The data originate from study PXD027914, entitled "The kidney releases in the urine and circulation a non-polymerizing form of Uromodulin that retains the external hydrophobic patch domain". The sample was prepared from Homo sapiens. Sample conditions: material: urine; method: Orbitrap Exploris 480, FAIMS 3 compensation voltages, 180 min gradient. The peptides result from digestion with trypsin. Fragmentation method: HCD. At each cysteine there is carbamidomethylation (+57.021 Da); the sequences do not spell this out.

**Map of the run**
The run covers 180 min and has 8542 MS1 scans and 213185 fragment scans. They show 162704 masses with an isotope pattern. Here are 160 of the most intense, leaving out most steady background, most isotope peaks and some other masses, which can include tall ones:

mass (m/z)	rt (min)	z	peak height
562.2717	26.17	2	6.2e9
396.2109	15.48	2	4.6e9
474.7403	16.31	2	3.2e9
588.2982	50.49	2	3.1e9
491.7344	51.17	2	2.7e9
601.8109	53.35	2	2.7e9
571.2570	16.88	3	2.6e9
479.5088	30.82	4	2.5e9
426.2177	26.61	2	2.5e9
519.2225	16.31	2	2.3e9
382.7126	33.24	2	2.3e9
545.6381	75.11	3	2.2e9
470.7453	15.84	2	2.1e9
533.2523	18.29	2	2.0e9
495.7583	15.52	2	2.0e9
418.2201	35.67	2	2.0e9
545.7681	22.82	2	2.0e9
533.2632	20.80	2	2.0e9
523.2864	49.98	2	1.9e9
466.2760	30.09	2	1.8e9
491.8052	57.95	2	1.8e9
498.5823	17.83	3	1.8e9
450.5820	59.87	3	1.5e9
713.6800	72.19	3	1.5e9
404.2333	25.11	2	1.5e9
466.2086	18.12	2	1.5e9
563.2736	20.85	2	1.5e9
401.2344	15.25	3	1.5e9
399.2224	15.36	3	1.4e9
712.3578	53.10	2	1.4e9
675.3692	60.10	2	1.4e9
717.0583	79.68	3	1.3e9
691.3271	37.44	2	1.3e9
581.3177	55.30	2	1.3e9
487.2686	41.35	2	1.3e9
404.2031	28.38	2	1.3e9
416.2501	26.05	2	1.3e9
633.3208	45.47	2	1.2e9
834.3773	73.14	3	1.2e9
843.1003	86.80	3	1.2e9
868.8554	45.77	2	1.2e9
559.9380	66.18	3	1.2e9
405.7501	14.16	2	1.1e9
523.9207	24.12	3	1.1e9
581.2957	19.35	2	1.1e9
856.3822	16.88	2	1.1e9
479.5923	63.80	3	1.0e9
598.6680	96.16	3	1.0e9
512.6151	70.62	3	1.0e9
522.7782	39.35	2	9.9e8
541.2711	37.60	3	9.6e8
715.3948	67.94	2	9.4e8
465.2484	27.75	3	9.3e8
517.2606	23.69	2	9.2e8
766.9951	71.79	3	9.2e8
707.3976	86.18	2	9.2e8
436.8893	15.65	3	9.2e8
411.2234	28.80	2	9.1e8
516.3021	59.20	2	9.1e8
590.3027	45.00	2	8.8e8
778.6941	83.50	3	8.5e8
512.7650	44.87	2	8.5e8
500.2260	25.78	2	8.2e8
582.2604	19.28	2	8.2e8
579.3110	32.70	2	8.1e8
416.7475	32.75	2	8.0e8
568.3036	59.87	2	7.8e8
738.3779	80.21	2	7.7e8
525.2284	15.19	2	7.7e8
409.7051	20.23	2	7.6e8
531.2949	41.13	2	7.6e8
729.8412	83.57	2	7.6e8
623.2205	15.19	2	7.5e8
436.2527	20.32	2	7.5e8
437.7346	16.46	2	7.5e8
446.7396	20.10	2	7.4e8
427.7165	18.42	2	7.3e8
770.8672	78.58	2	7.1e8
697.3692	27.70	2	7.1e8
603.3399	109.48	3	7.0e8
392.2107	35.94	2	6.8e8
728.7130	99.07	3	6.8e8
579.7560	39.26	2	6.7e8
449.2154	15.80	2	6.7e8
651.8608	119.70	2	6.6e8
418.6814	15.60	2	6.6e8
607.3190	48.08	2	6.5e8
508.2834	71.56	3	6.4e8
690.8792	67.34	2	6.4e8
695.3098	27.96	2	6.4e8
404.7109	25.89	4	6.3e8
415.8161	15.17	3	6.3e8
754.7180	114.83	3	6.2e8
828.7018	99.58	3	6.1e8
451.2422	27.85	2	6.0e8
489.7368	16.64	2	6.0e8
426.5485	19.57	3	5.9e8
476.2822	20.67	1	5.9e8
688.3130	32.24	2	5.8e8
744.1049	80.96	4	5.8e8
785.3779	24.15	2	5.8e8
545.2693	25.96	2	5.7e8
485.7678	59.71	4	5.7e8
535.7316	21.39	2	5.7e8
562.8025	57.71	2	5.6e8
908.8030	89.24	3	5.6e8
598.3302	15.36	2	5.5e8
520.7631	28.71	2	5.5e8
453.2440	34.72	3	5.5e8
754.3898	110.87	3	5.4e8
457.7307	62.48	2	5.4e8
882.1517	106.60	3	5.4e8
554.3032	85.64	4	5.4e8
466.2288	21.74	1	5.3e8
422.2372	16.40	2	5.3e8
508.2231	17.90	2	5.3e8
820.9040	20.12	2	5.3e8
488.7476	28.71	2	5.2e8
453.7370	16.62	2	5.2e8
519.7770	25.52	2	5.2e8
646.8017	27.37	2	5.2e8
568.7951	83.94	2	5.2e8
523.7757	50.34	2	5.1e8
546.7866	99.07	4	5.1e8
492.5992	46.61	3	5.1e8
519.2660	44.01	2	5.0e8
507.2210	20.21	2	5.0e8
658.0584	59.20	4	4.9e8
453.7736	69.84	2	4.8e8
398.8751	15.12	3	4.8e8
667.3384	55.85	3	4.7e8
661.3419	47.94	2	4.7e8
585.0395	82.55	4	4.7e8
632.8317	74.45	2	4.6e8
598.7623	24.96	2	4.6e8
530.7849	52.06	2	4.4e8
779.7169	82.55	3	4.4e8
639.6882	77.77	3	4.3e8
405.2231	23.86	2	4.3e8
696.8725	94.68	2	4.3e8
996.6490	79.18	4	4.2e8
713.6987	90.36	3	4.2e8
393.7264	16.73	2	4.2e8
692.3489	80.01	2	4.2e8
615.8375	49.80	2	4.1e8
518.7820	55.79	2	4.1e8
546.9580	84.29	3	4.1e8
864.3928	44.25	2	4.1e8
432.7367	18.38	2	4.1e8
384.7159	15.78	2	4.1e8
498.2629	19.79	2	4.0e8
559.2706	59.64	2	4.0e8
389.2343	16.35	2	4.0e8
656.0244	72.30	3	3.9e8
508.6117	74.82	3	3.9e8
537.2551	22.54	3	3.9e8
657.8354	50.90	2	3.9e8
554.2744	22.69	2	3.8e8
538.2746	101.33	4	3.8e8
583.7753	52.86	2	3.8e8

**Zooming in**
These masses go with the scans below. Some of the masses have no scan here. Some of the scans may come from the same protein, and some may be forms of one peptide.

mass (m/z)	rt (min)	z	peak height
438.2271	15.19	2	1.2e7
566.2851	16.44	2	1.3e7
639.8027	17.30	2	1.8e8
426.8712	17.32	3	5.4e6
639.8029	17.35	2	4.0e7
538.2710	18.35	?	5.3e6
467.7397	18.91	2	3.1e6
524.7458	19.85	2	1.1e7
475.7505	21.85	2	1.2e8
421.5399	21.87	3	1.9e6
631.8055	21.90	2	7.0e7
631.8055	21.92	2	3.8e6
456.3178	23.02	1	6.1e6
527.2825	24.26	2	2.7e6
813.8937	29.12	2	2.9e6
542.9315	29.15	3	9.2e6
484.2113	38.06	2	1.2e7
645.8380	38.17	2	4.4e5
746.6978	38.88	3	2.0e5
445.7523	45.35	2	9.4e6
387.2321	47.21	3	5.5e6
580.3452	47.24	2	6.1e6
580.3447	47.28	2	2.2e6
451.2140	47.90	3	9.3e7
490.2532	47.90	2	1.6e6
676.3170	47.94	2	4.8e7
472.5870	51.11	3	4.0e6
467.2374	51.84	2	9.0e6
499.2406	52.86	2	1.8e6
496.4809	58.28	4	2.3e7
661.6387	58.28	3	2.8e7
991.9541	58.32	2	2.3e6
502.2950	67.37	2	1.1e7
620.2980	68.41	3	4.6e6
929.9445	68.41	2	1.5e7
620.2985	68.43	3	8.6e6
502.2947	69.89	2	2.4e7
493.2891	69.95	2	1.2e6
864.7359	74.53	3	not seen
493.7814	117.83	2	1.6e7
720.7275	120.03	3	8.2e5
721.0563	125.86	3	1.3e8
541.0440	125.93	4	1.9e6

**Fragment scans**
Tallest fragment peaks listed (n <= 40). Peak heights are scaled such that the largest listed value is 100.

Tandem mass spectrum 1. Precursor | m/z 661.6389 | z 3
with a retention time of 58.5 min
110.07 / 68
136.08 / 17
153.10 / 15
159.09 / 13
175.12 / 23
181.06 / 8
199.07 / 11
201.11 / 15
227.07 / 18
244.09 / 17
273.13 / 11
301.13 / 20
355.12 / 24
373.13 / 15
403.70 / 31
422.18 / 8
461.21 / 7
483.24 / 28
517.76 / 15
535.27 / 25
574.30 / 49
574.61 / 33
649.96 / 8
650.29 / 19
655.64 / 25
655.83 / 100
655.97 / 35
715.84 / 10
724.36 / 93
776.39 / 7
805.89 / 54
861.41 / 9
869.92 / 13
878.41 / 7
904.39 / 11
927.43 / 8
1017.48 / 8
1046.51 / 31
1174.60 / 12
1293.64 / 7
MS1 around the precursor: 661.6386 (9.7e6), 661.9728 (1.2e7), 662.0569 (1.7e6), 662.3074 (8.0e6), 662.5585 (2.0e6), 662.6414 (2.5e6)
Peak assignments: 175.12 = y1 +R, 422.18 = y3 +SC, 535.27 = y4 +L, 650.29 = y5 +N[+0.9840], 403.70 = y6^2 +R, 461.21 = y7^2 +D, 517.76 = y8^2 +L, 574.30 = y9^2 +L, 655.83 = y10^2 +Y, 724.36 = y11^2 +H, 805.89 = y12^2 +Y, 869.92 = y13^2 +Q, 927.43 = y14^2 +D, 373.13 = b3 +EDQ, 904.39 = y7-NH3, 1017.48 = y8-NH3, 715.84 = y11-NH3^2, 861.41 = y13-NH3^2, 227.07 = b2-H2O, 355.12 = b3-H2O, 655.64 = p-H2O^3, 244.09 = int(DQ), 273.13 = int(YH-CO), 301.13 = int(YH), 110.07 = H immonium, 136.08 = Y immonium, 655.97 = p-H2O^3 isotope
Peptide call: EDQYHYLLDRN[+0.9840]LSCR
P(correct): 99%

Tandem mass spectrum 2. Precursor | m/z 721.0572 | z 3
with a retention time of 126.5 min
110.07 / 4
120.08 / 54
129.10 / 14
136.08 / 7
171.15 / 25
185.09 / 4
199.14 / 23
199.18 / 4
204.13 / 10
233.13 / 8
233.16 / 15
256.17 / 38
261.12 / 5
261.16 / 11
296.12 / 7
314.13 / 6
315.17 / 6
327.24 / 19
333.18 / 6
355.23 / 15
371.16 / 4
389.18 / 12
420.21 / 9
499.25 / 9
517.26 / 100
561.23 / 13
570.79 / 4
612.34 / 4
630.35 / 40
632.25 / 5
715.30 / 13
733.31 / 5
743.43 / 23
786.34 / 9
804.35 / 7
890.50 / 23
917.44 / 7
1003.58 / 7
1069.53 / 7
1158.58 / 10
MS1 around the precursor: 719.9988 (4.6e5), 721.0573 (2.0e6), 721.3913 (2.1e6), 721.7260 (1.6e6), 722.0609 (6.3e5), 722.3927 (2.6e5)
Peak assignments: 204.13 = y2 +GK, 333.18 = y3 +E, 420.21 = y4 +S, 517.26 = y5 +P, 630.35 = y6 +L, 743.43 = y7 +I, 890.50 = y8 +F, 1003.58 = y9 +L, 199.14 = b2 +VV, 256.17 = b3 +G, 355.23 = b4 +V, 1158.58 = b12, 129.10 = y1-H2O, 315.17 = y3-H2O, 499.25 = y5-H2O, 612.34 = y6-H2O, 1069.53 = b11-H2O, 171.15 = a2, 327.24 = a4, 185.09 = int(PS), 233.13 = int(PY-CO), 233.16 = int(LF-CO), 261.12 = int(PY), 261.16 = int(LF), 296.12 = int(PSE-H2O), 314.13 = int(PSE), 371.16 = int(PSEG), 389.18 = int(PYQ), 561.23 = int(PYQGN[+0.9840]), 120.08 = F immonium, 136.08 = Y immonium
Peptide call: VVGVPYQGN[+0.9840]ATALFILPSEGK
P(correct): 75%
Also possible: VVGVPYQ[+0.9840]GNATALFILPSEGK, 20%
Too few site-determining ions to place the modification firmly.

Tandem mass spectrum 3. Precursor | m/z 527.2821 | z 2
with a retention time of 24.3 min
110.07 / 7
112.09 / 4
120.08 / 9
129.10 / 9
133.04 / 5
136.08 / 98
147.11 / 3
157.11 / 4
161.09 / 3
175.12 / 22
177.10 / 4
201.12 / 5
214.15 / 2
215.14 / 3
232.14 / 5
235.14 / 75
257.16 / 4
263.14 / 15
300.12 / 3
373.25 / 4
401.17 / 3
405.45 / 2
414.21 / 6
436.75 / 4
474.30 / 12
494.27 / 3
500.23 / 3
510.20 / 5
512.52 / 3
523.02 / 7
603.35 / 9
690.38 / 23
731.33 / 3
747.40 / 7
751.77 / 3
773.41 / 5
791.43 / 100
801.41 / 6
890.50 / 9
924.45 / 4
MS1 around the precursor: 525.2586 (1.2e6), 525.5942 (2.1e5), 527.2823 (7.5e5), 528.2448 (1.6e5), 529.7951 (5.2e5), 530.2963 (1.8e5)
Peak assignments: 175.12 = y1 +R, 373.25 = y3 +VV, 474.30 = y4 +T, 603.35 = y5 +E, 690.38 = y6 +S, 791.43 = y7 +T, 890.50 = y8 +V, 263.14 = b2 +YV, 157.11 = y1-H2O, 257.16 = y2-NH3, 773.41 = y7-H2O, 436.75 = y8-H2O^2, 235.14 = a2, 201.12 = int(VT), 112.09 = R-NH3 immonium, 136.08 = Y immonium
Peptide call: YVTSETVVR
P(correct): 99%

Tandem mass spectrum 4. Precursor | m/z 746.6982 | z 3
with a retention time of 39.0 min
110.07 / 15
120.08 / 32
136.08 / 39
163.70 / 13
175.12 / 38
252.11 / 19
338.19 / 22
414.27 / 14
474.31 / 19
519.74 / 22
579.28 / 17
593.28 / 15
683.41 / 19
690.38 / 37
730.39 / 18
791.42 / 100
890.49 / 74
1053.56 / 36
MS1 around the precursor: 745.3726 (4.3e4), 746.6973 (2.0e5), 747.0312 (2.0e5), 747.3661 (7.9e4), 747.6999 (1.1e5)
Against scan 3, this peptide measures about 1184.52 Da heavier. The peaks in common include scan 3's y1, y4, y6, y7 and y8.
Peak assignments: 175.12 = y1 +R, 474.31 = y4 +TVV, 690.38 = y6 +SE, 791.42 = y7 +T, 890.49 = y8 +V, 1053.56 = y9 +Y, 252.11 = b2 +NH, 519.74 = b9^2, 110.07 = H immonium, 120.08 = F immonium, 136.08 = Y immonium
Peptide call: NHKGTQEQDFYVTSETVVR
P(correct): 90%

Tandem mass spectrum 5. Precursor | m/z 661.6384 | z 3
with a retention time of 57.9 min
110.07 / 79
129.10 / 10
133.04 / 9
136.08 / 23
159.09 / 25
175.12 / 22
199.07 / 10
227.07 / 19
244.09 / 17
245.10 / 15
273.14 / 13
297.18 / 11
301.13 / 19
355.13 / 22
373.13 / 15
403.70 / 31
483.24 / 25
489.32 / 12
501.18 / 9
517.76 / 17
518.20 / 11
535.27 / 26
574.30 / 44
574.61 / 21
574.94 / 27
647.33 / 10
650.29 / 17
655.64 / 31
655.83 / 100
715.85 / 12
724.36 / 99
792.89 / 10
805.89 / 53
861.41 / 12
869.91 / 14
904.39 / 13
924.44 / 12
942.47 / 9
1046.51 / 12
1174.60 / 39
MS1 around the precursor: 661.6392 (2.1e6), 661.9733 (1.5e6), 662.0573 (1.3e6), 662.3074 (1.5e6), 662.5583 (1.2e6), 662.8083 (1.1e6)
The same precursor as scan 1. Shared peaks include scan 1's y5, y6^2, y8^2, y9^2, y10^2, y11^2, y12^2 and y13^2.
Peak assignments: 175.12 = y1 +R, 535.27 = y4 +LSC, 650.29 = y5 +N[+0.9840], 403.70 = y6^2 +R, 517.76 = y8^2 +LD, 574.30 = y9^2 +L, 655.83 = y10^2 +Y, 724.36 = y11^2 +H, 805.89 = y12^2 +Y, 869.91 = y13^2 +Q, 373.13 = b3 +EDQ, 904.39 = y7-NH3, 715.85 = y11-NH3^2, 861.41 = y13-NH3^2, 227.07 = b2-H2O, 355.13 = b3-H2O, 655.64 = p-H2O^3, 244.09 = int(DQ), 273.14 = int(YH-CO), 301.13 = int(YH), 110.07 = H immonium, 133.04 = C(cam) immonium, 136.08 = Y immonium
Peptide call: EDQYHYLLDRN[+0.9840]LSCR
P(correct): 99%

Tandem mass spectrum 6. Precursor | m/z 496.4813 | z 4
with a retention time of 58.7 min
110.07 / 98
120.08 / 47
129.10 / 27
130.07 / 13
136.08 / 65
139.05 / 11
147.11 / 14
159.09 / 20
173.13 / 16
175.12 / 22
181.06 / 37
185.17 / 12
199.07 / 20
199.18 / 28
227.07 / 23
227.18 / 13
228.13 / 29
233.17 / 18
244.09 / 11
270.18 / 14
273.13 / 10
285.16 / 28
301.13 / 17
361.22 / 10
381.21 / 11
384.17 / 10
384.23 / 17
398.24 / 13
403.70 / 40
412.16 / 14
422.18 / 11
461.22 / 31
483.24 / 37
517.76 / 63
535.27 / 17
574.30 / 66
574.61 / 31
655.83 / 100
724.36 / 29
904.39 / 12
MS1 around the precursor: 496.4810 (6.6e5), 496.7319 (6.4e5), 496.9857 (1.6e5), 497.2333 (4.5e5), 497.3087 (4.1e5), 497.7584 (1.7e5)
The same neutral mass as scan 1, at another charge and at about the same time. The peaks in common include that scan's y3, y4, y6^2, y7^2, y8^2, y9^2, y10^2 and y11^2.
Peak assignments: 175.12 = y1 +R, 422.18 = y3 +SC, 535.27 = y4 +L, 403.70 = y6^2 +RN[+0.9840], 461.22 = y7^2 +D, 517.76 = y8^2 +L, 574.30 = y9^2 +L, 655.83 = y10^2 +Y, 724.36 = y11^2 +H, 483.24 = y11^3, 904.39 = y7-NH3, 227.07 = b2-H2O, 199.18 = int(LL-CO), 227.18 = int(LL), 244.09 = int(DQ), 273.13 = int(YH-CO), 301.13 = int(YH), 110.07 = H immonium, 136.08 = Y immonium
Peptide call: EDQYHYLLDRN[+0.9840]LSCR
P(correct): 99%

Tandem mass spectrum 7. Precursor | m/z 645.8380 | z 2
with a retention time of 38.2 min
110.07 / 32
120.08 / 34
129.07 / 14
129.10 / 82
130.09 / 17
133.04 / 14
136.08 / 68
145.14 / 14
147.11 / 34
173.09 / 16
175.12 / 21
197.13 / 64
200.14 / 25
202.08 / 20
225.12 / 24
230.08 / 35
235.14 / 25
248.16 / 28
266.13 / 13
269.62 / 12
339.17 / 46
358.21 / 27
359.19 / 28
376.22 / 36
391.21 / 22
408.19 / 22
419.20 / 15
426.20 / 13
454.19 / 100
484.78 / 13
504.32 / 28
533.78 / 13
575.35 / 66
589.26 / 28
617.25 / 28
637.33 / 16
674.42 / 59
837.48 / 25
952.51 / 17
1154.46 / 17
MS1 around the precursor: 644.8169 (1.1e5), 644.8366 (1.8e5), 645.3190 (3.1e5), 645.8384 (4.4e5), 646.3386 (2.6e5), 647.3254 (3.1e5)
Peak assignments: 147.11 = y1 +K, 248.16 = y2 +T, 376.22 = y3 +Q, 504.32 = y4 +K, 575.35 = y5 +A, 674.42 = y6 +V, 837.48 = y7 +Y, 952.51 = y8 +D, 533.78 = y9^2 +N, 225.12 = b2 +[-17.0265]-QI, 339.17 = b3 +N, 454.19 = b4 +D, 617.25 = b5 +Y, 129.10 = y1-H2O, 130.09 = y1-NH3, 358.21 = y3-H2O, 359.19 = y3-NH3, 197.13 = a2, 426.20 = a4, 589.26 = a5, 637.33 = p-NH3^2, 200.14 = int(AK), 202.08 = int(ND-CO), 230.08 = int(ND), 136.08 = Y immonium
Peptide call: [-17.0265]-QINDYVAKQTK
P(correct): 99%

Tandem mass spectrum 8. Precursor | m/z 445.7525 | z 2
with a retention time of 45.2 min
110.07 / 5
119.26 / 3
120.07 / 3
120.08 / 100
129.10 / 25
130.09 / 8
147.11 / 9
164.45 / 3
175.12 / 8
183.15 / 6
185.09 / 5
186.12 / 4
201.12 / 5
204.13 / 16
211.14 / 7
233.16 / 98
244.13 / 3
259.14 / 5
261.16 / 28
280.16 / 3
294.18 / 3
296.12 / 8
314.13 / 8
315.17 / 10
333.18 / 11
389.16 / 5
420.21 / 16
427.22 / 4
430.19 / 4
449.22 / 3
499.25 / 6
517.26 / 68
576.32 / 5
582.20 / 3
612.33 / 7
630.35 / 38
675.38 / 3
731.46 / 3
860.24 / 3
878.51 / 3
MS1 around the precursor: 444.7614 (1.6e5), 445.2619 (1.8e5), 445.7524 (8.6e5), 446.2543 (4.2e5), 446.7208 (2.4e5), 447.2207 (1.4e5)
Peak assignments: 147.11 = y1 +K, 204.13 = y2 +G, 333.18 = y3 +E, 420.21 = y4 +S, 517.26 = y5 +P, 259.14 = y5^2, 630.35 = y6 +L, 261.16 = b2 +FI, 129.10 = y1-H2O, 130.09 = y1-NH3, 186.12 = y2-H2O, 315.17 = y3-H2O, 499.25 = y5-H2O, 612.33 = y6-H2O, 233.16 = a2, 183.15 = int(LP-CO), 185.09 = int(PS), 211.14 = int(LP), 296.12 = int(PSE-H2O), 314.13 = int(PSE), 427.22 = int(LPSE), 120.08 = F immonium
Peptide call: FILPSEGK
P(correct): 99%

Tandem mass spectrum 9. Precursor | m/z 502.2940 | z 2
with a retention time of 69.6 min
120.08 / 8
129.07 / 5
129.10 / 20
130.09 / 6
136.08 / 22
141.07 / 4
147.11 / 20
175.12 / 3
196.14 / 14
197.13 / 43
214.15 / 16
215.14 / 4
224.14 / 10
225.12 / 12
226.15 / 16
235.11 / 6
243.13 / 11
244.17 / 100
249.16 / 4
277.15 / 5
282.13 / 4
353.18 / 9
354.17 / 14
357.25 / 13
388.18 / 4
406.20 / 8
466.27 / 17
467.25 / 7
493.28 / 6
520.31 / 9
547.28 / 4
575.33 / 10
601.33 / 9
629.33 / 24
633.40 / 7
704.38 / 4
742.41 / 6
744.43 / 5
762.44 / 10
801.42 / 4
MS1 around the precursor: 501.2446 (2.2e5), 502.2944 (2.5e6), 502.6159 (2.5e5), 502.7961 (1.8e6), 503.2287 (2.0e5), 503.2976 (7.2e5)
Peak assignments: 147.11 = y1 +K, 244.17 = y2 +P, 357.25 = y3 +L, 520.31 = y4 +Y, 633.40 = y5 +L, 762.44 = y6 +E, 129.10 = y1-H2O, 130.09 = y1-NH3, 226.15 = y2-H2O, 744.43 = y6-H2O, 224.14 = b2-H2O, 225.12 = b2-NH3, 353.18 = b3-H2O, 354.17 = b3-NH3, 466.27 = b4-H2O, 467.25 = b4-NH3, 629.33 = b5-H2O, 742.41 = b6-H2O, 214.15 = a2, 493.28 = p-H2O^2, 215.14 = int(LE-CO), 243.13 = int(LE), 249.16 = int(LY-CO), 277.15 = int(LY), 406.20 = int(ELY), 136.08 = Y immonium
Peptide call: QLELYLPK
P(correct): 99%

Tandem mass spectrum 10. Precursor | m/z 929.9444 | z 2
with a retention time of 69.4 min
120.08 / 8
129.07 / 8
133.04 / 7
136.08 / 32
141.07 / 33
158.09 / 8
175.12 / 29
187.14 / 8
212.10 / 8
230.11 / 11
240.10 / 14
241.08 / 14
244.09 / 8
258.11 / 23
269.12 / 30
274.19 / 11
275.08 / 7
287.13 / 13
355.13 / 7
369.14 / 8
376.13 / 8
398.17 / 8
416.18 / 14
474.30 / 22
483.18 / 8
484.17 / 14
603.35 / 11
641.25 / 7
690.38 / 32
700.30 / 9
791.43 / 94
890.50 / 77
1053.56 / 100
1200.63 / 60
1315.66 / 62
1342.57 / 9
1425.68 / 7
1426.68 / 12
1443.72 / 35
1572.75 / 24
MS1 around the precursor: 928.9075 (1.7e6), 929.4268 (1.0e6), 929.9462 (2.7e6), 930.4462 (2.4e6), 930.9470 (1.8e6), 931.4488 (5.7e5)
Relative to scan 4, the neutral mass is about 379.20 Da lighter. The peaks in common include that scan's y1, y4, y6, y7, y8 and y9.
Peak assignments: 175.12 = y1 +R, 274.19 = y2 +V, 474.30 = y4 +TV, 603.35 = y5 +E, 690.38 = y6 +S, 791.43 = y7 +T, 890.50 = y8 +V, 1053.56 = y9 +Y, 1200.63 = y10 +F, 1315.66 = y11 +D, 1443.72 = y12 +Q, 1572.75 = y13 +E, 287.13 = b3 +GTQ, 416.18 = b4 +E, 158.09 = y1-NH3, 1426.68 = y12-NH3, 141.07 = b2-H2O, 269.12 = b3-H2O, 398.17 = b4-H2O, 641.25 = b6-H2O, 212.10 = int(TQ-H2O), 230.11 = int(TQ), 240.10 = int(QE-H2O), 244.09 = int(QD), 258.11 = int(QE), 120.08 = F immonium, 136.08 = Y immonium
Peptide call: GTQEQDFYVTSETVVR
P(correct): 99%

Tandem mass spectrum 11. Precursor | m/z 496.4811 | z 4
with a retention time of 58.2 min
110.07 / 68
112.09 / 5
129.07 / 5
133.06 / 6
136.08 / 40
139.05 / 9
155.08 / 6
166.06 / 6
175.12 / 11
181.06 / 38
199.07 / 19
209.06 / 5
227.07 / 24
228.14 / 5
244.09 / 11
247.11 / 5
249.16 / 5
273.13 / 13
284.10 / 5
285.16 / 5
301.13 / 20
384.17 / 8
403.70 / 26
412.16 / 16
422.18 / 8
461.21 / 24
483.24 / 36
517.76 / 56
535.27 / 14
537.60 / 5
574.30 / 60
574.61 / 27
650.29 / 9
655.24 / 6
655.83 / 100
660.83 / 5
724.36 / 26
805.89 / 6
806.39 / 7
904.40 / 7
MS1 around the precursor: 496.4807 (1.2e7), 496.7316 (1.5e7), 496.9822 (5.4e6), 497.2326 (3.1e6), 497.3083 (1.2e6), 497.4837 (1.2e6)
Same neutral mass as scan 1, at another charge and at about the same time. Shared peaks include that scan's y5, y6^2, y7^2, y8^2, y9^2, y10^2, y11^2 and y12^2.
Peak assignments: 175.12 = y1 +R, 422.18 = y3 +SC, 535.27 = y4 +L, 650.29 = y5 +N[+0.9840], 806.39 = y6 +R, 403.70 = y6^2, 461.21 = y7^2 +D, 517.76 = y8^2 +L, 574.30 = y9^2 +L, 655.83 = y10^2 +Y, 724.36 = y11^2 +H, 483.24 = y11^3, 805.89 = y12^2 +Y, 537.60 = y12^3, 904.40 = y7-NH3, 227.07 = b2-H2O, 655.24 = b5-H2O, 244.09 = int(DQ), 273.13 = int(YH-CO), 301.13 = int(YH), 110.07 = H immonium, 112.09 = R-NH3 immonium, 136.08 = Y immonium
Peptide call: EDQYHYLLDRN[+0.9840]LSCR
P(correct): 99%

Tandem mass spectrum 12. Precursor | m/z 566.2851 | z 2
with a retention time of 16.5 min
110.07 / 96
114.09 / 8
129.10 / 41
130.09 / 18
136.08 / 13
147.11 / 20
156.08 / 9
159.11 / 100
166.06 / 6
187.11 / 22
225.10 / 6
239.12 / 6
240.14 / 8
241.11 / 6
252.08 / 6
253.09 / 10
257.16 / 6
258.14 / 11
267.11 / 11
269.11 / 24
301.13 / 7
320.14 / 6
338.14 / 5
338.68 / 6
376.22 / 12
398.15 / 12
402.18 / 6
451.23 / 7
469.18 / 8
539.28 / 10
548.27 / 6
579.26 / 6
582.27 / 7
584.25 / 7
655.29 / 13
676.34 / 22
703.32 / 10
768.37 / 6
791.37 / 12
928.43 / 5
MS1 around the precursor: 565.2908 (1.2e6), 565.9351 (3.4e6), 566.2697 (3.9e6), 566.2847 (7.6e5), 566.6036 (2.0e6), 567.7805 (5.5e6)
Peak assignments: 147.11 = y1 +K, 129.10 = y1-H2O, 130.09 = y1-NH3, 258.14 = y2-H2O, 239.12 = b2-H2O
Peptide call: QQVENGLSEK
P(correct): 60%

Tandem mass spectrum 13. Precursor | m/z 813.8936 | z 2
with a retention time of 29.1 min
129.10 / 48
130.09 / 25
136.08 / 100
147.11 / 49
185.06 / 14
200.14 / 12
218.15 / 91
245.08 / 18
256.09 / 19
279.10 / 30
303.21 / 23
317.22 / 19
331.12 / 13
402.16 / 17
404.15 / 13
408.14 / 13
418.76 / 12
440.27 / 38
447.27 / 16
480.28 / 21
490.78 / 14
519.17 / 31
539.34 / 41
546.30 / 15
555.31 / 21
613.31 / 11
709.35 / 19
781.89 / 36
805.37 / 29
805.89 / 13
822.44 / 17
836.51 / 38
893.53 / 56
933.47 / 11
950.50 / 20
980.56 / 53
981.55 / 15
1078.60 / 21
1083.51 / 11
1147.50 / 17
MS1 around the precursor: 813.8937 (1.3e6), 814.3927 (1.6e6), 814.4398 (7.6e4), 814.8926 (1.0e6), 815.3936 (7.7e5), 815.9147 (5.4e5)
Peak assignments: 147.11 = y1 +K, 218.15 = y2 +A, 317.22 = y3 +V, 480.28 = y4 +Y, 709.35 = y6 +ND, 822.44 = y7 +I, 950.50 = y8 +Q, 1078.60 = y9 +K, 613.31 = y10^2 +M[+15.9949], 331.12 = b4, 402.16 = b5 +A, 1147.50 = b11, 129.10 = y1-H2O, 130.09 = y1-NH3, 200.14 = y2-H2O, 933.47 = y8-NH3, 185.06 = b2-H2O, 256.09 = b3-H2O, 1083.51 = b11-CH4SO, 781.89 = p-CH4SO^2, 805.37 = p-NH3^2, 279.10 = int(DY), 136.08 = Y immonium
Peptide call: DSAGAM[+15.9949]KQINDYVAK
P(correct): 99%

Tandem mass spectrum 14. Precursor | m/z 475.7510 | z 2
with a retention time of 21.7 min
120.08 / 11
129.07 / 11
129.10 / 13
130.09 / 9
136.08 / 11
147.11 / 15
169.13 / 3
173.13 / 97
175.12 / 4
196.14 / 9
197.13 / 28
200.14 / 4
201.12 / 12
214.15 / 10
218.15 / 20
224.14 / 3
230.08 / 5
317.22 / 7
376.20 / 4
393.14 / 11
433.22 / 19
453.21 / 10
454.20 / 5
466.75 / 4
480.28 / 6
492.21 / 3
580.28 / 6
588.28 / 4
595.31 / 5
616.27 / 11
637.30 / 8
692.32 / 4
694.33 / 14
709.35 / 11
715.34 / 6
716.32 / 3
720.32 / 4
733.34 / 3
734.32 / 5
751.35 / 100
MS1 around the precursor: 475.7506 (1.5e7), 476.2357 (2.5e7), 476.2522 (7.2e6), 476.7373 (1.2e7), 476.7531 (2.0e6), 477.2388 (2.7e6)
Compared with scan 13, the neutral mass is about 676.29 Da lighter. Recurring here: scan 13's y1, y2, y3, y4 and y6.
Peak assignments: 147.11 = y1 +K, 218.15 = y2 +A, 317.22 = y3 +V, 480.28 = y4 +Y, 595.31 = y5 +D, 709.35 = y6 +N, 129.10 = y1-H2O, 130.09 = y1-NH3, 200.14 = y2-H2O, 201.12 = y2-NH3, 692.32 = y6-NH3, 224.14 = b2-H2O, 453.21 = b4-H2O, 454.20 = b4-NH3, 616.27 = b5-H2O, 715.34 = b6-H2O, 716.32 = b6-NH3, 214.15 = a2, 466.75 = p-H2O^2, 393.14 = int(NDY), 492.21 = int(NDYV), 136.08 = Y immonium
Peptide call: QINDYVAK
P(correct): 99%

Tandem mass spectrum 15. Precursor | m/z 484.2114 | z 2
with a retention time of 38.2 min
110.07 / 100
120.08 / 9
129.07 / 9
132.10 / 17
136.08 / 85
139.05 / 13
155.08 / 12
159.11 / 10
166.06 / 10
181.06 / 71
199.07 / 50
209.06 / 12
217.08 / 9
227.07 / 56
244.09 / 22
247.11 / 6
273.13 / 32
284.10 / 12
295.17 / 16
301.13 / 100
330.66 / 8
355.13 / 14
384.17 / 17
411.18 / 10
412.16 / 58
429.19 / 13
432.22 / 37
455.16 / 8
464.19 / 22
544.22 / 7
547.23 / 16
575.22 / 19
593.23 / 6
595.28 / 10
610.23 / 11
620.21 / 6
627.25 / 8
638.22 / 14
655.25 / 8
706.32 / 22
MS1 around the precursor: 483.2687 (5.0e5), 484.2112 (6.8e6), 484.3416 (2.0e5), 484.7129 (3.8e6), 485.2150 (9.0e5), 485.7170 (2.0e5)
Peak assignments: 132.10 = y1 +L, 295.17 = y2 +Y, 432.22 = y3 +H, 595.28 = y4 +Y, 706.32 = y5-NH3, 411.18 = y6-NH3^2, 227.07 = b2-H2O, 355.13 = b3-H2O, 655.25 = b5-H2O, 217.08 = a2, 429.19 = int(QYH), 464.19 = int(YHY), 544.22 = int(DQYH), 110.07 = H immonium, 136.08 = Y immonium
Peptide call: EDQYHYL
P(correct): 98%

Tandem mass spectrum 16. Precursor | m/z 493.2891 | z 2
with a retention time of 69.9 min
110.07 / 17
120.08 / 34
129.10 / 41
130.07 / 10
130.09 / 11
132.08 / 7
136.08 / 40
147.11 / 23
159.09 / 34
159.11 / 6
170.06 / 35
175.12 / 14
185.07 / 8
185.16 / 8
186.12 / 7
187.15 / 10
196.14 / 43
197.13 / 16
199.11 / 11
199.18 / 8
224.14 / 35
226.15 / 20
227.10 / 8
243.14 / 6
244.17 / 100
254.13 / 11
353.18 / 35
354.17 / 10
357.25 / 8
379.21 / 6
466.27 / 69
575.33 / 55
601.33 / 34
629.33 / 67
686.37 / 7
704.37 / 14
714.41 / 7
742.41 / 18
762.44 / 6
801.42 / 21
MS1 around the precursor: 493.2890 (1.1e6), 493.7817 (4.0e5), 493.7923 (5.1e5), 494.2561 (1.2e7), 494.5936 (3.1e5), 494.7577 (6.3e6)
Peak assignments: 147.11 = y1 +K, 244.17 = y2 +P, 357.25 = y3 +L, 353.18 = b3 +QLE[-18.0106], 466.27 = b4 +L, 629.33 = b5 +Y, 742.41 = b6 +L, 129.10 = y1-H2O, 130.09 = y1-NH3, 226.15 = y2-H2O, 224.14 = b2-H2O, 601.33 = a5, 714.41 = a6, 136.08 = Y immonium
Peptide call: QLE[-18.0106]LYLPK
P(correct): 45%

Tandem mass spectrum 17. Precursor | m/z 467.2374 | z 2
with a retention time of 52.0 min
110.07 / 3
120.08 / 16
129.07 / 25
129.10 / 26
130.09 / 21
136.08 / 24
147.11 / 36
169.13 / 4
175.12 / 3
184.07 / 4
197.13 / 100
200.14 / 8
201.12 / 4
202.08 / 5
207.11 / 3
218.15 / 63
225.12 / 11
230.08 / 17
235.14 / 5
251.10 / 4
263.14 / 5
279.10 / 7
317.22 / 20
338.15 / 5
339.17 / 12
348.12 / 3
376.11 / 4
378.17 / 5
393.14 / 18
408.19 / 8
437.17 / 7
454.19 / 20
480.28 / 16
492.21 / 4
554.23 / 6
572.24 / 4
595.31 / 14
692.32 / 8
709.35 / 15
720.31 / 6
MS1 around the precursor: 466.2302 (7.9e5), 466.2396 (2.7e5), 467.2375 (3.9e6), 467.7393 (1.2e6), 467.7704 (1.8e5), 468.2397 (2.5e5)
Relative to scan 14, this peptide measures about 17.03 Da lighter. The peaks in common include that scan's y1, y2, y3, y4, y5 and y6.
Peak assignments: 147.11 = y1 +K, 218.15 = y2 +A, 317.22 = y3 +V, 480.28 = y4 +Y, 595.31 = y5 +D, 709.35 = y6 +N, 225.12 = b2 +[-17.0265]-QI, 339.17 = b3 +N, 454.19 = b4 +D, 129.10 = y1-H2O, 130.09 = y1-NH3, 200.14 = y2-H2O, 201.12 = y2-NH3, 692.32 = y6-NH3, 207.11 = b2-H2O, 437.17 = b4-NH3, 197.13 = a2, 202.08 = int(ND-CO), 230.08 = int(ND), 235.14 = int(YV-CO), 251.10 = int(DY-CO), 263.14 = int(YV), 279.10 = int(DY), 378.17 = int(DYV), 393.14 = int(NDY), 492.21 = int(NDYV), 136.08 = Y immonium
Peptide call: [-17.0265]-QINDYVAK
P(correct): 99%

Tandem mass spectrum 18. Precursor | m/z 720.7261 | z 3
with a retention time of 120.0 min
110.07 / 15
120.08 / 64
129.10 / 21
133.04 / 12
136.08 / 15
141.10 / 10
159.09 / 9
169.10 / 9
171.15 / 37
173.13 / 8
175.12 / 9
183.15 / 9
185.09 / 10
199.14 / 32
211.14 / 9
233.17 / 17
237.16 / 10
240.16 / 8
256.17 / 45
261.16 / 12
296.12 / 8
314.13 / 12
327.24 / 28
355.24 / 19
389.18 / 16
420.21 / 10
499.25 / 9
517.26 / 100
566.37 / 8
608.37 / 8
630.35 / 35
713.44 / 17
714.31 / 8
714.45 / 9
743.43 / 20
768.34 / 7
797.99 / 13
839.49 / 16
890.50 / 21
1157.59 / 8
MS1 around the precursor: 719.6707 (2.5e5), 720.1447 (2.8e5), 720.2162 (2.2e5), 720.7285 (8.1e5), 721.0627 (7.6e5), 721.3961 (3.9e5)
Against scan 8, the neutral mass is about 1269.67 Da heavier. Recurring here: that scan's y4, y5 and y6.
Peak assignments: 420.21 = y4, 517.26 = y5 +P, 630.35 = y6 +L, 743.43 = y7 +I, 890.50 = y8 +F, 199.14 = b2 +VV, 256.17 = b3 +G, 355.24 = b4 +V, 1157.59 = b12, 129.10 = y1-H2O, 499.25 = y5-H2O, 171.15 = a2, 327.24 = a4, 183.15 = int(LP-CO), 185.09 = int(PS), 211.14 = int(LP), 233.17 = int(LF-CO), 261.16 = int(LF), 296.12 = int(PSE-H2O), 314.13 = int(PSE), 389.18 = int(PYQ), 120.08 = F immonium, 136.08 = Y immonium
Peptide call: VVGVPYQGNATALFILPSEGK
P(correct): 90%

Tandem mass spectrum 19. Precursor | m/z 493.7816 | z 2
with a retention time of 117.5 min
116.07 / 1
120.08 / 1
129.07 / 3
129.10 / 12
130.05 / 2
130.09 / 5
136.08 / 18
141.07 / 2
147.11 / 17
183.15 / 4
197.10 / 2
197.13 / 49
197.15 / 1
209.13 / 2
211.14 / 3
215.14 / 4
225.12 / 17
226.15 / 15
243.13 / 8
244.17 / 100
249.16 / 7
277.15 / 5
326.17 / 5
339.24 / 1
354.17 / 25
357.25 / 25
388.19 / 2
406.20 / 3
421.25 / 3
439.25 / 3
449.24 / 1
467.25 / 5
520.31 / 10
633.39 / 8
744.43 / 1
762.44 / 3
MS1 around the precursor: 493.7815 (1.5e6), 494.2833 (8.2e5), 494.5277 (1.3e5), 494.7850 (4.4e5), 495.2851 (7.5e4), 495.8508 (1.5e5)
Against scan 9, this peptide measures about 17.02 Da lighter. The peaks in common include scan 9's y1, y2, y3, y4, y5 and y6.
Peak assignments: 147.11 = y1 +K, 244.17 = y2 +P, 357.25 = y3 +L, 520.31 = y4 +Y, 633.39 = y5 +L, 762.44 = y6 +E, 225.12 = b2 +[-17.0265]-QL, 354.17 = b3 +E, 467.25 = b4 +L, 129.10 = y1-H2O, 130.09 = y1-NH3, 226.15 = y2-H2O, 339.24 = y3-H2O, 744.43 = y6-H2O, 449.24 = b4-H2O, 197.13 = a2, 326.17 = a3, 439.25 = a4, 183.15 = int(LP-CO), 211.14 = int(LP), 215.14 = int(LE-CO), 243.13 = int(LE), 249.16 = int(LY-CO), 277.15 = int(LY), 388.19 = int(ELY-H2O), 406.20 = int(ELY), 136.08 = Y immonium
Peptide call: [-17.0265]-QLELYLPK
P(correct): 99%

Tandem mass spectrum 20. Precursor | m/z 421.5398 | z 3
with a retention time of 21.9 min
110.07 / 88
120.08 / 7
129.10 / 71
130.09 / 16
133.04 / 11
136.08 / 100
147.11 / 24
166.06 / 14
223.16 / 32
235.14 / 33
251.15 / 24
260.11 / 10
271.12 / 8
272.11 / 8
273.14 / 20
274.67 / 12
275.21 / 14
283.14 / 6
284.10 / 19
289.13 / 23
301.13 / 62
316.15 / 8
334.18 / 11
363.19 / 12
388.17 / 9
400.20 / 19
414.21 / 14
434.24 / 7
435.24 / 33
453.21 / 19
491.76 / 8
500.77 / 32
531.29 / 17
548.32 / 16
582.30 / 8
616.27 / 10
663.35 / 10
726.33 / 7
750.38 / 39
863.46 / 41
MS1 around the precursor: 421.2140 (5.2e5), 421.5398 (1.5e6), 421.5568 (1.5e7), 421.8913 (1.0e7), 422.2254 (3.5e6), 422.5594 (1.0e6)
Peak assignments: 147.11 = y1 +K, 363.19 = y3 +SE, 260.11 = b2 +MQ, 388.17 = b3 +Q, 616.27 = b5 +VE, 129.10 = y1-H2O, 130.09 = y1-NH3
Peptide call: MQQVENGLSEK
P(correct): 90%

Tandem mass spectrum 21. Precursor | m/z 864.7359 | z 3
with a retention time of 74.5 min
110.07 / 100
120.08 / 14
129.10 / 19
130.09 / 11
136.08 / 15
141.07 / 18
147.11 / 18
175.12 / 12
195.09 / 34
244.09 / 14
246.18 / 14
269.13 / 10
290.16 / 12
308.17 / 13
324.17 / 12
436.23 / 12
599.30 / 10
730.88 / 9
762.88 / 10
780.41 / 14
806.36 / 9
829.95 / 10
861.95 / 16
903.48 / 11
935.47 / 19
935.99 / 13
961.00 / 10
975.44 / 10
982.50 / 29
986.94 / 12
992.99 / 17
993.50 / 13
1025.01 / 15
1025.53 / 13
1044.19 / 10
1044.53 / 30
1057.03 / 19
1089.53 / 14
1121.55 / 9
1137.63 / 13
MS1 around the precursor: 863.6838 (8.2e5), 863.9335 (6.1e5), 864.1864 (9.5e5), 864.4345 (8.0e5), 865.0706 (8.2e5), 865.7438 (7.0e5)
Peak assignments: 175.12 = y1 +R, 762.88 = y13^2, 1025.01 = y17^2, 141.07 = b2-H2O, 269.13 = b3-H2O, 120.08 = F immonium, 136.08 = Y immonium
Peptide call: GTQEQDFYVTSETVVRVPM[+31.9898]MSR
P(correct): 20%
Also possible: GTQEQDFYVTSETVVRVPMM[+31.9898]SR, 15%
Too few site-determining ions to place the modification firmly.

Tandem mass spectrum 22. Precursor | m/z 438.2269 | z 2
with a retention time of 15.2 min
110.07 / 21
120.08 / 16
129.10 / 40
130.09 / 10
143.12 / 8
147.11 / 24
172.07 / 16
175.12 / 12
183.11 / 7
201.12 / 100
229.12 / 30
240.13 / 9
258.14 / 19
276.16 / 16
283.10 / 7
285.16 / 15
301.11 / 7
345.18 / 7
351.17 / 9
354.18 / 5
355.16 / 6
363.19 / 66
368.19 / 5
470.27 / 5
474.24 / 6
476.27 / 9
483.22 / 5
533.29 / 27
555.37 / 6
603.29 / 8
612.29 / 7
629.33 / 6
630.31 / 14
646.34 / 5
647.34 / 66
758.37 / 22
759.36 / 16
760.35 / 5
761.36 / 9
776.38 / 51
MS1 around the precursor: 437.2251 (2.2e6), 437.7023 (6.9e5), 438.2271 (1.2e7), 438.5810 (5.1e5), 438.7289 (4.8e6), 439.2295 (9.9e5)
Peak assignments: 147.11 = y1 +K, 276.16 = y2 +E, 363.19 = y3 +S, 476.27 = y4 +L, 533.29 = y5 +G, 647.34 = y6 +N, 776.38 = y7 +E, 229.12 = b2 +VE, 129.10 = y1-H2O, 130.09 = y1-NH3, 258.14 = y2-H2O, 345.18 = y3-H2O, 629.33 = y6-H2O, 630.31 = y6-NH3, 758.37 = y7-H2O, 201.12 = a2, 172.07 = int(NG), 283.10 = int(ENG-H2O), 285.16 = int(NGL), 301.11 = int(ENG)
Peptide call: VENGLSEK
P(correct): 99%

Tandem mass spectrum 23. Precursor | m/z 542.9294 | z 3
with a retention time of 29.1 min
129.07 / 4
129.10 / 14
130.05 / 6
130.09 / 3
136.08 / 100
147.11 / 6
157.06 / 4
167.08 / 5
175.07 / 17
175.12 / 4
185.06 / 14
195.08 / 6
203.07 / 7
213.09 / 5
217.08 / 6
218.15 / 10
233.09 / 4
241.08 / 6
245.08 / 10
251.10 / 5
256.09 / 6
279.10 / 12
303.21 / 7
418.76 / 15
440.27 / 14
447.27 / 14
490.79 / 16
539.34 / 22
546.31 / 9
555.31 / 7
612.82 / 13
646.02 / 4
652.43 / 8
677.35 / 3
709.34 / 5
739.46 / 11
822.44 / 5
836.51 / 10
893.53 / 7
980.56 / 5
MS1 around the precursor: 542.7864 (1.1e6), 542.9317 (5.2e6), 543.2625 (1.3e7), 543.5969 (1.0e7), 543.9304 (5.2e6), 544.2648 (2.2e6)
Same neutral mass as scan 13, in a different charge state and at about the same time. Recurring here: scan 13's y1, y2 and y7.
Peak assignments: 147.11 = y1 +K, 218.15 = y2 +A, 822.44 = y7, 677.35 = y12^2, 203.07 = b2 +DS, 129.10 = y1-H2O, 130.09 = y1-NH3, 185.06 = b2-H2O, 256.09 = b3-H2O, 175.07 = a2, 129.07 = int(AG), 251.10 = int(DY-CO), 279.10 = int(DY), 136.08 = Y immonium
Peptide call: DSAGAM[+15.9949]KQINDYVAK
P(correct): 90%

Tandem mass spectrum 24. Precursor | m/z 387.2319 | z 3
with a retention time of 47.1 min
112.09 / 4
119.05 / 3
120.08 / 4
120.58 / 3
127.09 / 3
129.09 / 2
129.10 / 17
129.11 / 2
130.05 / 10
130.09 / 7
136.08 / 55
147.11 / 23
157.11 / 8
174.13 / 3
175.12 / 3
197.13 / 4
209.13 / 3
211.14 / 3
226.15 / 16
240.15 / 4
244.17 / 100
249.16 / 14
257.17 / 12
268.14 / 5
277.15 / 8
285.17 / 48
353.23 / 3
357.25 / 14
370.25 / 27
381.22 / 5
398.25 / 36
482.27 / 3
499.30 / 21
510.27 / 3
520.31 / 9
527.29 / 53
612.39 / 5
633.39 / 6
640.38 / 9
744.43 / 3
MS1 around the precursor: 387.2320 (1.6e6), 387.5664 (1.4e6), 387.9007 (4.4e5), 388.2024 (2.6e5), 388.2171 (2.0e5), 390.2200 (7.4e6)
Against scan 9, this peptide measures about 156.10 Da heavier. Recurring here: that scan's y1, y2, y3, y4 and y5.
Peak assignments: 147.11 = y1 +K, 244.17 = y2 +P, 357.25 = y3 +L, 520.31 = y4 +Y, 633.39 = y5 +L, 285.17 = b2 +RQ, 398.25 = b3 +L, 527.29 = b4 +E, 640.38 = b5 +L, 129.10 = y1-H2O, 130.09 = y1-NH3, 226.15 = y2-H2O, 744.43 = y6-H2O, 268.14 = b2-NH3, 510.27 = b4-NH3, 129.11 = a1, 257.17 = a2, 370.25 = a3, 499.30 = a4, 612.39 = a5, 211.14 = int(LP), 249.16 = int(LY-CO), 277.15 = int(LY), 112.09 = R-NH3 immonium, 136.08 = Y immonium
Peptide call: RQLELYLPK
P(correct): 99%

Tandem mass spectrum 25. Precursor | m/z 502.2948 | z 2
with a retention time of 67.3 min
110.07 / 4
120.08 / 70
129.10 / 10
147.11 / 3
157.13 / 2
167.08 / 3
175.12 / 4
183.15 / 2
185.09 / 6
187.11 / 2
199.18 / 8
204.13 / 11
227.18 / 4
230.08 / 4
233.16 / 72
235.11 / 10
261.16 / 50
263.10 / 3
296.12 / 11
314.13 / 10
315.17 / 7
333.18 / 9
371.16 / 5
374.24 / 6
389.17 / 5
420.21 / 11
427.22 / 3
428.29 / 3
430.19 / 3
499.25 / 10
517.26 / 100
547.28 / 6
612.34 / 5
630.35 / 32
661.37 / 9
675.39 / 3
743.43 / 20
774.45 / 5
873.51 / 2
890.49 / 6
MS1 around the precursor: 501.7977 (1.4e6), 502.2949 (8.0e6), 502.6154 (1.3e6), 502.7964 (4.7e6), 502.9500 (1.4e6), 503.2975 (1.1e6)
Against scan 8, the neutral mass is about 113.08 Da heavier. The peaks in common include scan 8's y1, y2, y3, y4, y5 and y6. Shifted by that mass: scan 8's b2 to 374.24 (b3 here).
Peak assignments: 147.11 = y1 +K, 204.13 = y2 +G, 333.18 = y3 +E, 420.21 = y4 +S, 517.26 = y5 +P, 630.35 = y6 +L, 743.43 = y7 +I, 890.49 = y8 +F, 261.16 = b2 +LF, 374.24 = b3 +I, 129.10 = y1-H2O, 187.11 = y2-NH3, 315.17 = y3-H2O, 499.25 = y5-H2O, 612.34 = y6-H2O, 233.16 = a2, 167.08 = int(PS-H2O), 185.09 = int(PS), 199.18 = int(IL-CO), 227.18 = int(IL), 296.12 = int(PSE-H2O), 314.13 = int(PSE), 371.16 = int(PSEG), 427.22 = int(LPSE), 120.08 = F immonium
Peptide call: LFILPSEGK
P(correct): 99%

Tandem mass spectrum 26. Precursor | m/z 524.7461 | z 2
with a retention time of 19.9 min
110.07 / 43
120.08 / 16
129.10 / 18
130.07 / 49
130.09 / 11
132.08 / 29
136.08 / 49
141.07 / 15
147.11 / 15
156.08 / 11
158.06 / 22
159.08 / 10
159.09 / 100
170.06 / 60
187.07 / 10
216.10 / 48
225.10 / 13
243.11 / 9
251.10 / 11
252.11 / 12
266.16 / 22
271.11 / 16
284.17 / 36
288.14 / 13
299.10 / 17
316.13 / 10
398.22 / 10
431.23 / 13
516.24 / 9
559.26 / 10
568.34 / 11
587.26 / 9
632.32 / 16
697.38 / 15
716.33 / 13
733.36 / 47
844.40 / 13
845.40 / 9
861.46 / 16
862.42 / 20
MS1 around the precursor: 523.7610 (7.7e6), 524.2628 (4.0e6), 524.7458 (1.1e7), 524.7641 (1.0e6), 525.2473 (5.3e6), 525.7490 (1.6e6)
Peak assignments: 147.11 = y1 +K, 284.17 = y2 +H, 398.22 = y3 +N, 632.32 = y5 +SF, 733.36 = y6 +T, 862.42 = y7 +E, 316.13 = b2 +WE, 129.10 = y1-H2O, 130.09 = y1-NH3, 266.16 = y2-H2O, 844.40 = y7-H2O, 288.14 = a2, 516.24 = p-NH3^2, 252.11 = int(NH), 110.07 = H immonium, 120.08 = F immonium, 159.09 = W immonium
Peptide call: WETSFNHK
P(correct): 99%

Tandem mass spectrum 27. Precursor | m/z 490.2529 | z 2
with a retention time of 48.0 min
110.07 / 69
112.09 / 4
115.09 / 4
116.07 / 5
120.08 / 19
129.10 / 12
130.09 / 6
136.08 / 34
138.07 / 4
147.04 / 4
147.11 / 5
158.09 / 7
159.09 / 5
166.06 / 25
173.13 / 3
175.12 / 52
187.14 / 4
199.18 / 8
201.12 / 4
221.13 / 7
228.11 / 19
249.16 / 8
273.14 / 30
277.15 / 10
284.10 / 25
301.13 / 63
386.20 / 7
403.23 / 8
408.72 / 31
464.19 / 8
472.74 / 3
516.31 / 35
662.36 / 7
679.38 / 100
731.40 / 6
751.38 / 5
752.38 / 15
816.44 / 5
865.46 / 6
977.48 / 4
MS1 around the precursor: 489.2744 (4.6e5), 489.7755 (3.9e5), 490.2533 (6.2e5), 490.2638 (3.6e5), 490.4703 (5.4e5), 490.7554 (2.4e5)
Peak assignments: 175.12 = y1 +R, 403.23 = y3 +LD, 516.31 = y4 +L, 679.38 = y5 +Y, 816.44 = y6 +H, 408.72 = y6^2, 301.13 = b2 +YH, 464.19 = b3 +Y, 158.09 = y1-NH3, 386.20 = y3-NH3, 662.36 = y5-NH3, 273.14 = a2, 249.16 = int(YL-CO), 277.15 = int(YL), 110.07 = H immonium, 112.09 = R-NH3 immonium, 136.08 = Y immonium
Peptide call: YHYLLDR
P(correct): 99%

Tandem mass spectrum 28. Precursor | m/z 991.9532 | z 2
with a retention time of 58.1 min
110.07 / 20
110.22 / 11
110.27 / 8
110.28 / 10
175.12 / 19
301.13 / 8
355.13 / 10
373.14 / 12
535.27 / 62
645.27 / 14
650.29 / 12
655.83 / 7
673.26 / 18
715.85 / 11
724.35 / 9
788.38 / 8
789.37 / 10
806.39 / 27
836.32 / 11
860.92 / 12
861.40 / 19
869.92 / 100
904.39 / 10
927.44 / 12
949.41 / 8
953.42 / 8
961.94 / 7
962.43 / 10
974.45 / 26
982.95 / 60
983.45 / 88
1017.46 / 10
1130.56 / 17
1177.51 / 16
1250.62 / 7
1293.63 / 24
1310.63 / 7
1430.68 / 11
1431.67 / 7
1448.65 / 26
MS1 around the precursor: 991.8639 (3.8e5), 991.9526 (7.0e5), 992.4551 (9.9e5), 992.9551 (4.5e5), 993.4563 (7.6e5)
Same neutral mass as scan 5, at another charge and at about the same time. Shared peaks include that scan's b3, y1, y4, y5, y10^2, y11^2 and y13^2.
Peak assignments: 175.12 = y1 +R, 535.27 = y4 +LSC, 650.29 = y5 +N[+0.9840], 806.39 = y6 +R, 1310.63 = y10, 655.83 = y10^2, 724.35 = y11^2 +H, 869.92 = y13^2 +QY, 927.44 = y14^2 +D, 373.14 = b3 +EDQ, 673.26 = b5 +YH, 836.32 = b6 +Y, 949.41 = b7 +L, 1177.51 = b9 +LD, 1448.65 = b11 +RN[+0.9840], 788.38 = y6-H2O, 789.37 = y6-NH3, 904.39 = y7-NH3, 1017.46 = y8-NH3, 1130.56 = y9-NH3, 1293.63 = y10-NH3, 1430.68 = y11-NH3, 715.85 = y11-NH3^2, 860.92 = y13-H2O^2, 861.40 = y13-NH3^2, 355.13 = b3-H2O, 645.27 = a5, 982.95 = p-H2O^2, 983.45 = p-NH3^2, 301.13 = int(YH), 110.07 = H immonium
Peptide call: EDQYHYLLDRN[+0.9840]LSCR
P(correct): 99%

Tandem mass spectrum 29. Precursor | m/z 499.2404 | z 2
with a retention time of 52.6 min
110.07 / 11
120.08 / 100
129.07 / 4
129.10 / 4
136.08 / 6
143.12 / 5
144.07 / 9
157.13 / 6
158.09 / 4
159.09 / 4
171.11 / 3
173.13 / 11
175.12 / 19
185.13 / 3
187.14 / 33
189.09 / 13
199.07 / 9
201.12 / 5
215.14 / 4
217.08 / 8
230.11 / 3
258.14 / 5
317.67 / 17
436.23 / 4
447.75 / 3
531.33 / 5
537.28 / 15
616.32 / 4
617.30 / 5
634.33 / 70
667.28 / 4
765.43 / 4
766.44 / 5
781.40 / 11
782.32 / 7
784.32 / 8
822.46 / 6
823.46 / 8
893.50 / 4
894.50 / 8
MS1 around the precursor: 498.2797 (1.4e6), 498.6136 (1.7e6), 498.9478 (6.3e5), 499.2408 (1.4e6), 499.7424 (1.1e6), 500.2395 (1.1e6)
Peak assignments: 175.12 = y1 +R, 436.23 = y3 +NF, 537.28 = y4 +T, 634.33 = y5 +P, 317.67 = y5^2, 781.40 = y6 +F, 217.08 = b2 +DT, 158.09 = y1-NH3, 616.32 = y5-H2O, 617.30 = y5-NH3, 199.07 = b2-H2O, 189.09 = a2, 120.08 = F immonium
Peptide call: DTFPTNFR
P(correct): 99%

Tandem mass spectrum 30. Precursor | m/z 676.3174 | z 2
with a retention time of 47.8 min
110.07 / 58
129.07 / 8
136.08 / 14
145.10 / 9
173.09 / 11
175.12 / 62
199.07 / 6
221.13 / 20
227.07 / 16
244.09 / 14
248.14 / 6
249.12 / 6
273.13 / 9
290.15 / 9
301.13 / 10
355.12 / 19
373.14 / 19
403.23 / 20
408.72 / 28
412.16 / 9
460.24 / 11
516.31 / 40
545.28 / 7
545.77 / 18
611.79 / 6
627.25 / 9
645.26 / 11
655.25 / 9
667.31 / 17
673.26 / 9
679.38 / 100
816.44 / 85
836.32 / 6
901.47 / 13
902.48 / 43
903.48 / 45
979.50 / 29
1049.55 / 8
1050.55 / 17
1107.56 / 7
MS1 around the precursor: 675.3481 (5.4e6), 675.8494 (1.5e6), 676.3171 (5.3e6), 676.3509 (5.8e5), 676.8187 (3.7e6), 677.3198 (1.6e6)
Compared with scan 27, this peptide measures about 372.13 Da heavier. The peaks in common include scan 27's y1, y3, y4, y5, y6 and y6^2. Shifted by that mass: scan 27's b2 to 673.26 (b5 here), b3 to 836.32 (b6 here).
Peak assignments: 175.12 = y1 +R, 290.15 = y2 +D, 403.23 = y3 +L, 516.31 = y4 +L, 679.38 = y5 +Y, 816.44 = y6 +H, 408.72 = y6^2, 979.50 = y7 +Y, 1107.56 = y8 +Q, 611.79 = y9^2 +D, 373.14 = b3 +EDQ, 673.26 = b5 +YH, 836.32 = b6 +Y, 545.28 = y8-H2O^2, 545.77 = y8-NH3^2, 227.07 = b2-H2O, 355.12 = b3-H2O, 655.25 = b5-H2O, 645.26 = a5, 667.31 = p-H2O^2, 244.09 = int(DQ), 301.13 = int(YH), 110.07 = H immonium, 136.08 = Y immonium
Peptide call: EDQYHYLLDR
P(correct): 99%

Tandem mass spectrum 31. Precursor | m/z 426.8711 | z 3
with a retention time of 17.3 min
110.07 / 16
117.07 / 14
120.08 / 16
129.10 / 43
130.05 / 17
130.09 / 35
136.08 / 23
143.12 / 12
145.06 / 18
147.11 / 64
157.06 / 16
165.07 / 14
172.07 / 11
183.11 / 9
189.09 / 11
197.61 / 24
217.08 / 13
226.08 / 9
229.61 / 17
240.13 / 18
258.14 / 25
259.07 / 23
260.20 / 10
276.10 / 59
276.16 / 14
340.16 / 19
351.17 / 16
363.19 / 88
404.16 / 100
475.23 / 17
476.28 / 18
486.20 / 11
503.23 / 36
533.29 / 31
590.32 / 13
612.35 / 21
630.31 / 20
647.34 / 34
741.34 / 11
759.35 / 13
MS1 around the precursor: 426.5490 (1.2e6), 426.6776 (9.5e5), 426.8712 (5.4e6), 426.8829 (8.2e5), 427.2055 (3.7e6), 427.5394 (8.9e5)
Against scan 20, the neutral mass is about 15.99 Da heavier. The peaks in common include that scan's y1 and y3. Shifted by that mass: that scan's b2 to 276.10, b3 to 404.16.
Peak assignments: 147.11 = y1 +K, 276.16 = y2 +E, 363.19 = y3 +S, 476.28 = y4 +L, 533.29 = y5 +G, 647.34 = y6 +N, 276.10 = b2 +M[+15.9949]Q, 404.16 = b3 +Q, 503.23 = b4 +V, 129.10 = y1-H2O, 130.09 = y1-NH3, 258.14 = y2-H2O, 630.31 = y6-NH3, 759.35 = y7-NH3, 259.07 = b2-NH3, 340.16 = b3-CH4SO, 486.20 = b4-NH3, 475.23 = a4, 172.07 = int(NG), 189.09 = int(SE-CO), 217.08 = int(SE)
Peptide call: M[+15.9949]QQVENGLSEK
P(correct): 99%

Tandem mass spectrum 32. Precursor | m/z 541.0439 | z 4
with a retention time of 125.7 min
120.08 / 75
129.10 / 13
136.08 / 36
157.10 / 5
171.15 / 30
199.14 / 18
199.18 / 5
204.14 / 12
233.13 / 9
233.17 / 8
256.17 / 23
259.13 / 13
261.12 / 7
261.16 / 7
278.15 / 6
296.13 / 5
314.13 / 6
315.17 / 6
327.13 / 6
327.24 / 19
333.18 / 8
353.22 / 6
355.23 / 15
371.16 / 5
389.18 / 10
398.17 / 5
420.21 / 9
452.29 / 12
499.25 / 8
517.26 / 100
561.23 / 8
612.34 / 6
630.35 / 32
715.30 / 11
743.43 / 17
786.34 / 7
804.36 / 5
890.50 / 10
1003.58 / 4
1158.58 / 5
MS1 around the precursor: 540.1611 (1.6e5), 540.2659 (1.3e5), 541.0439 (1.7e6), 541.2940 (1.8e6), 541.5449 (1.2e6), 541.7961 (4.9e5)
Against scan 18, the neutral mass is about 0.99 Da heavier. The peaks in common include that scan's b2, b3, b4, y4, y5, y6, y7 and y8. Moved by the same mass: scan 18's b12 to 1158.58.
Peak assignments: 204.14 = y2 +GK, 333.18 = y3 +E, 420.21 = y4 +S, 517.26 = y5 +P, 259.13 = y5^2, 630.35 = y6 +L, 743.43 = y7 +I, 890.50 = y8 +F, 1003.58 = y9 +L, 199.14 = b2 +VV, 256.17 = b3 +G, 355.23 = b4 +V, 452.29 = b5 +P, 1158.58 = b12, 129.10 = y1-H2O, 315.17 = y3-H2O, 499.25 = y5-H2O, 612.34 = y6-H2O, 171.15 = a2, 327.24 = a4, 157.10 = int(VG), 233.13 = int(PY-CO), 233.17 = int(LF-CO), 261.12 = int(PY), 261.16 = int(LF), 296.13 = int(PSE-H2O), 314.13 = int(PSE), 353.22 = int(VGVP), 371.16 = int(PSEG), 561.23 = int(PYQGN[+0.9840]), 120.08 = F immonium, 136.08 = Y immonium
Peptide call: VVGVPYQGN[+0.9840]ATALFILPSEGK
P(correct): 70%
Also possible: VVGVPYQ[+0.9840]GNATALFILPSEGK, 15%

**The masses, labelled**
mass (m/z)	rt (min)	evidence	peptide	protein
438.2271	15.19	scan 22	VENGLSEK	SERPINA5
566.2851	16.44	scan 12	QQVENGLSEK (uncertain)	SERPINA5, if the peptide is right
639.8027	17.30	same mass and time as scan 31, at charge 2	M[+15.9949]QQVENGLSEK	SERPINA5
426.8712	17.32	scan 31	M[+15.9949]QQVENGLSEK	SERPINA5
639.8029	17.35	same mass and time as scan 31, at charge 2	M[+15.9949]QQVENGLSEK	SERPINA5
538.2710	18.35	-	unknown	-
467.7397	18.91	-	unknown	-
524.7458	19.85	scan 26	WETSFNHK	SERPINA5
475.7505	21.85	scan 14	QINDYVAK	SERPINA5
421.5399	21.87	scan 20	MQQVENGLSEK	SERPINA5
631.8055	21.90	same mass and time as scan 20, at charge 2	MQQVENGLSEK	SERPINA5
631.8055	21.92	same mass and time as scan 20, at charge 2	MQQVENGLSEK	SERPINA5
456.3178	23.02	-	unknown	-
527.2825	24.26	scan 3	YVTSETVVR	SERPINA5
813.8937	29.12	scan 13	DSAGAM[+15.9949]KQINDYVAK	SERPINA5
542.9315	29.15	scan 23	DSAGAM[+15.9949]KQINDYVAK	SERPINA5
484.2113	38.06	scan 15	EDQYHYL	SERPINA5
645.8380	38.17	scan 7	[-17.0265]-QINDYVAKQTK	SERPINA5
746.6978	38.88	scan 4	NHKGTQEQDFYVTSETVVR	SERPINA5
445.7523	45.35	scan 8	FILPSEGK	SERPINA5
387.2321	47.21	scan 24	RQLELYLPK	SERPINA5
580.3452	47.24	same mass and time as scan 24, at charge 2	RQLELYLPK	SERPINA5
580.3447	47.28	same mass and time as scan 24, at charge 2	RQLELYLPK	SERPINA5
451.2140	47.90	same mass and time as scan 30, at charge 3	EDQYHYLLDR	SERPINA5
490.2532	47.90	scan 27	YHYLLDR	SERPINA5
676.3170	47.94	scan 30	EDQYHYLLDR	SERPINA5
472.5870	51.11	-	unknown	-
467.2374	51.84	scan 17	[-17.0265]-QINDYVAK	SERPINA5
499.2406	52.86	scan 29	DTFPTNFR	SERPINA5
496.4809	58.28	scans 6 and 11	EDQYHYLLDRN[+0.9840]LSCR	SERPINA5
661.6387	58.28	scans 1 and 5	EDQYHYLLDRN[+0.9840]LSCR	SERPINA5
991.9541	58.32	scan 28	EDQYHYLLDRN[+0.9840]LSCR	SERPINA5
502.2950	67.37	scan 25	LFILPSEGK	SERPINA5
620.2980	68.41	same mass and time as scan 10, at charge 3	GTQEQDFYVTSETVVR	SERPINA5
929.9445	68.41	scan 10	GTQEQDFYVTSETVVR	SERPINA5
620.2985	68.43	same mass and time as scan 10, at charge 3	GTQEQDFYVTSETVVR	SERPINA5
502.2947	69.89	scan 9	QLELYLPK	SERPINA5
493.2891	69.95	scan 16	QLE[-18.0106]LYLPK (only a guess)	SERPINA5, if the peptide is right
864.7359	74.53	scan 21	GTQEQDFYVTSETVVRVPM[+31.9898]MSR (only a guess)	SERPINA5, if the peptide is right
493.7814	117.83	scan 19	[-17.0265]-QLELYLPK	SERPINA5
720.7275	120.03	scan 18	VVGVPYQGNATALFILPSEGK	SERPINA5
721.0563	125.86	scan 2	VVGVPYQGN[+0.9840]ATALFILPSEGK (site uncertain)	SERPINA5
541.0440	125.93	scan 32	VVGVPYQGN[+0.9840]ATALFILPSEGK (uncertain)	SERPINA5

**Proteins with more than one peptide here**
- Scans 1, 2, 3, 4, 5, 6, 7, 8, 9, 10, 11, 13, 14, 15, 17, 18, 19, 20, 22, 23, 24, 25, 26, 27, 28, 29, 30, 31 and 32: 19 peptides of Plasma serine protease inhibitor (SERPINA5, P05154). These scans cover residues 156-181, 209-232, 239-285 and 297-305 of its 406 residues. Scans 12, 16 and 21 may belong here too.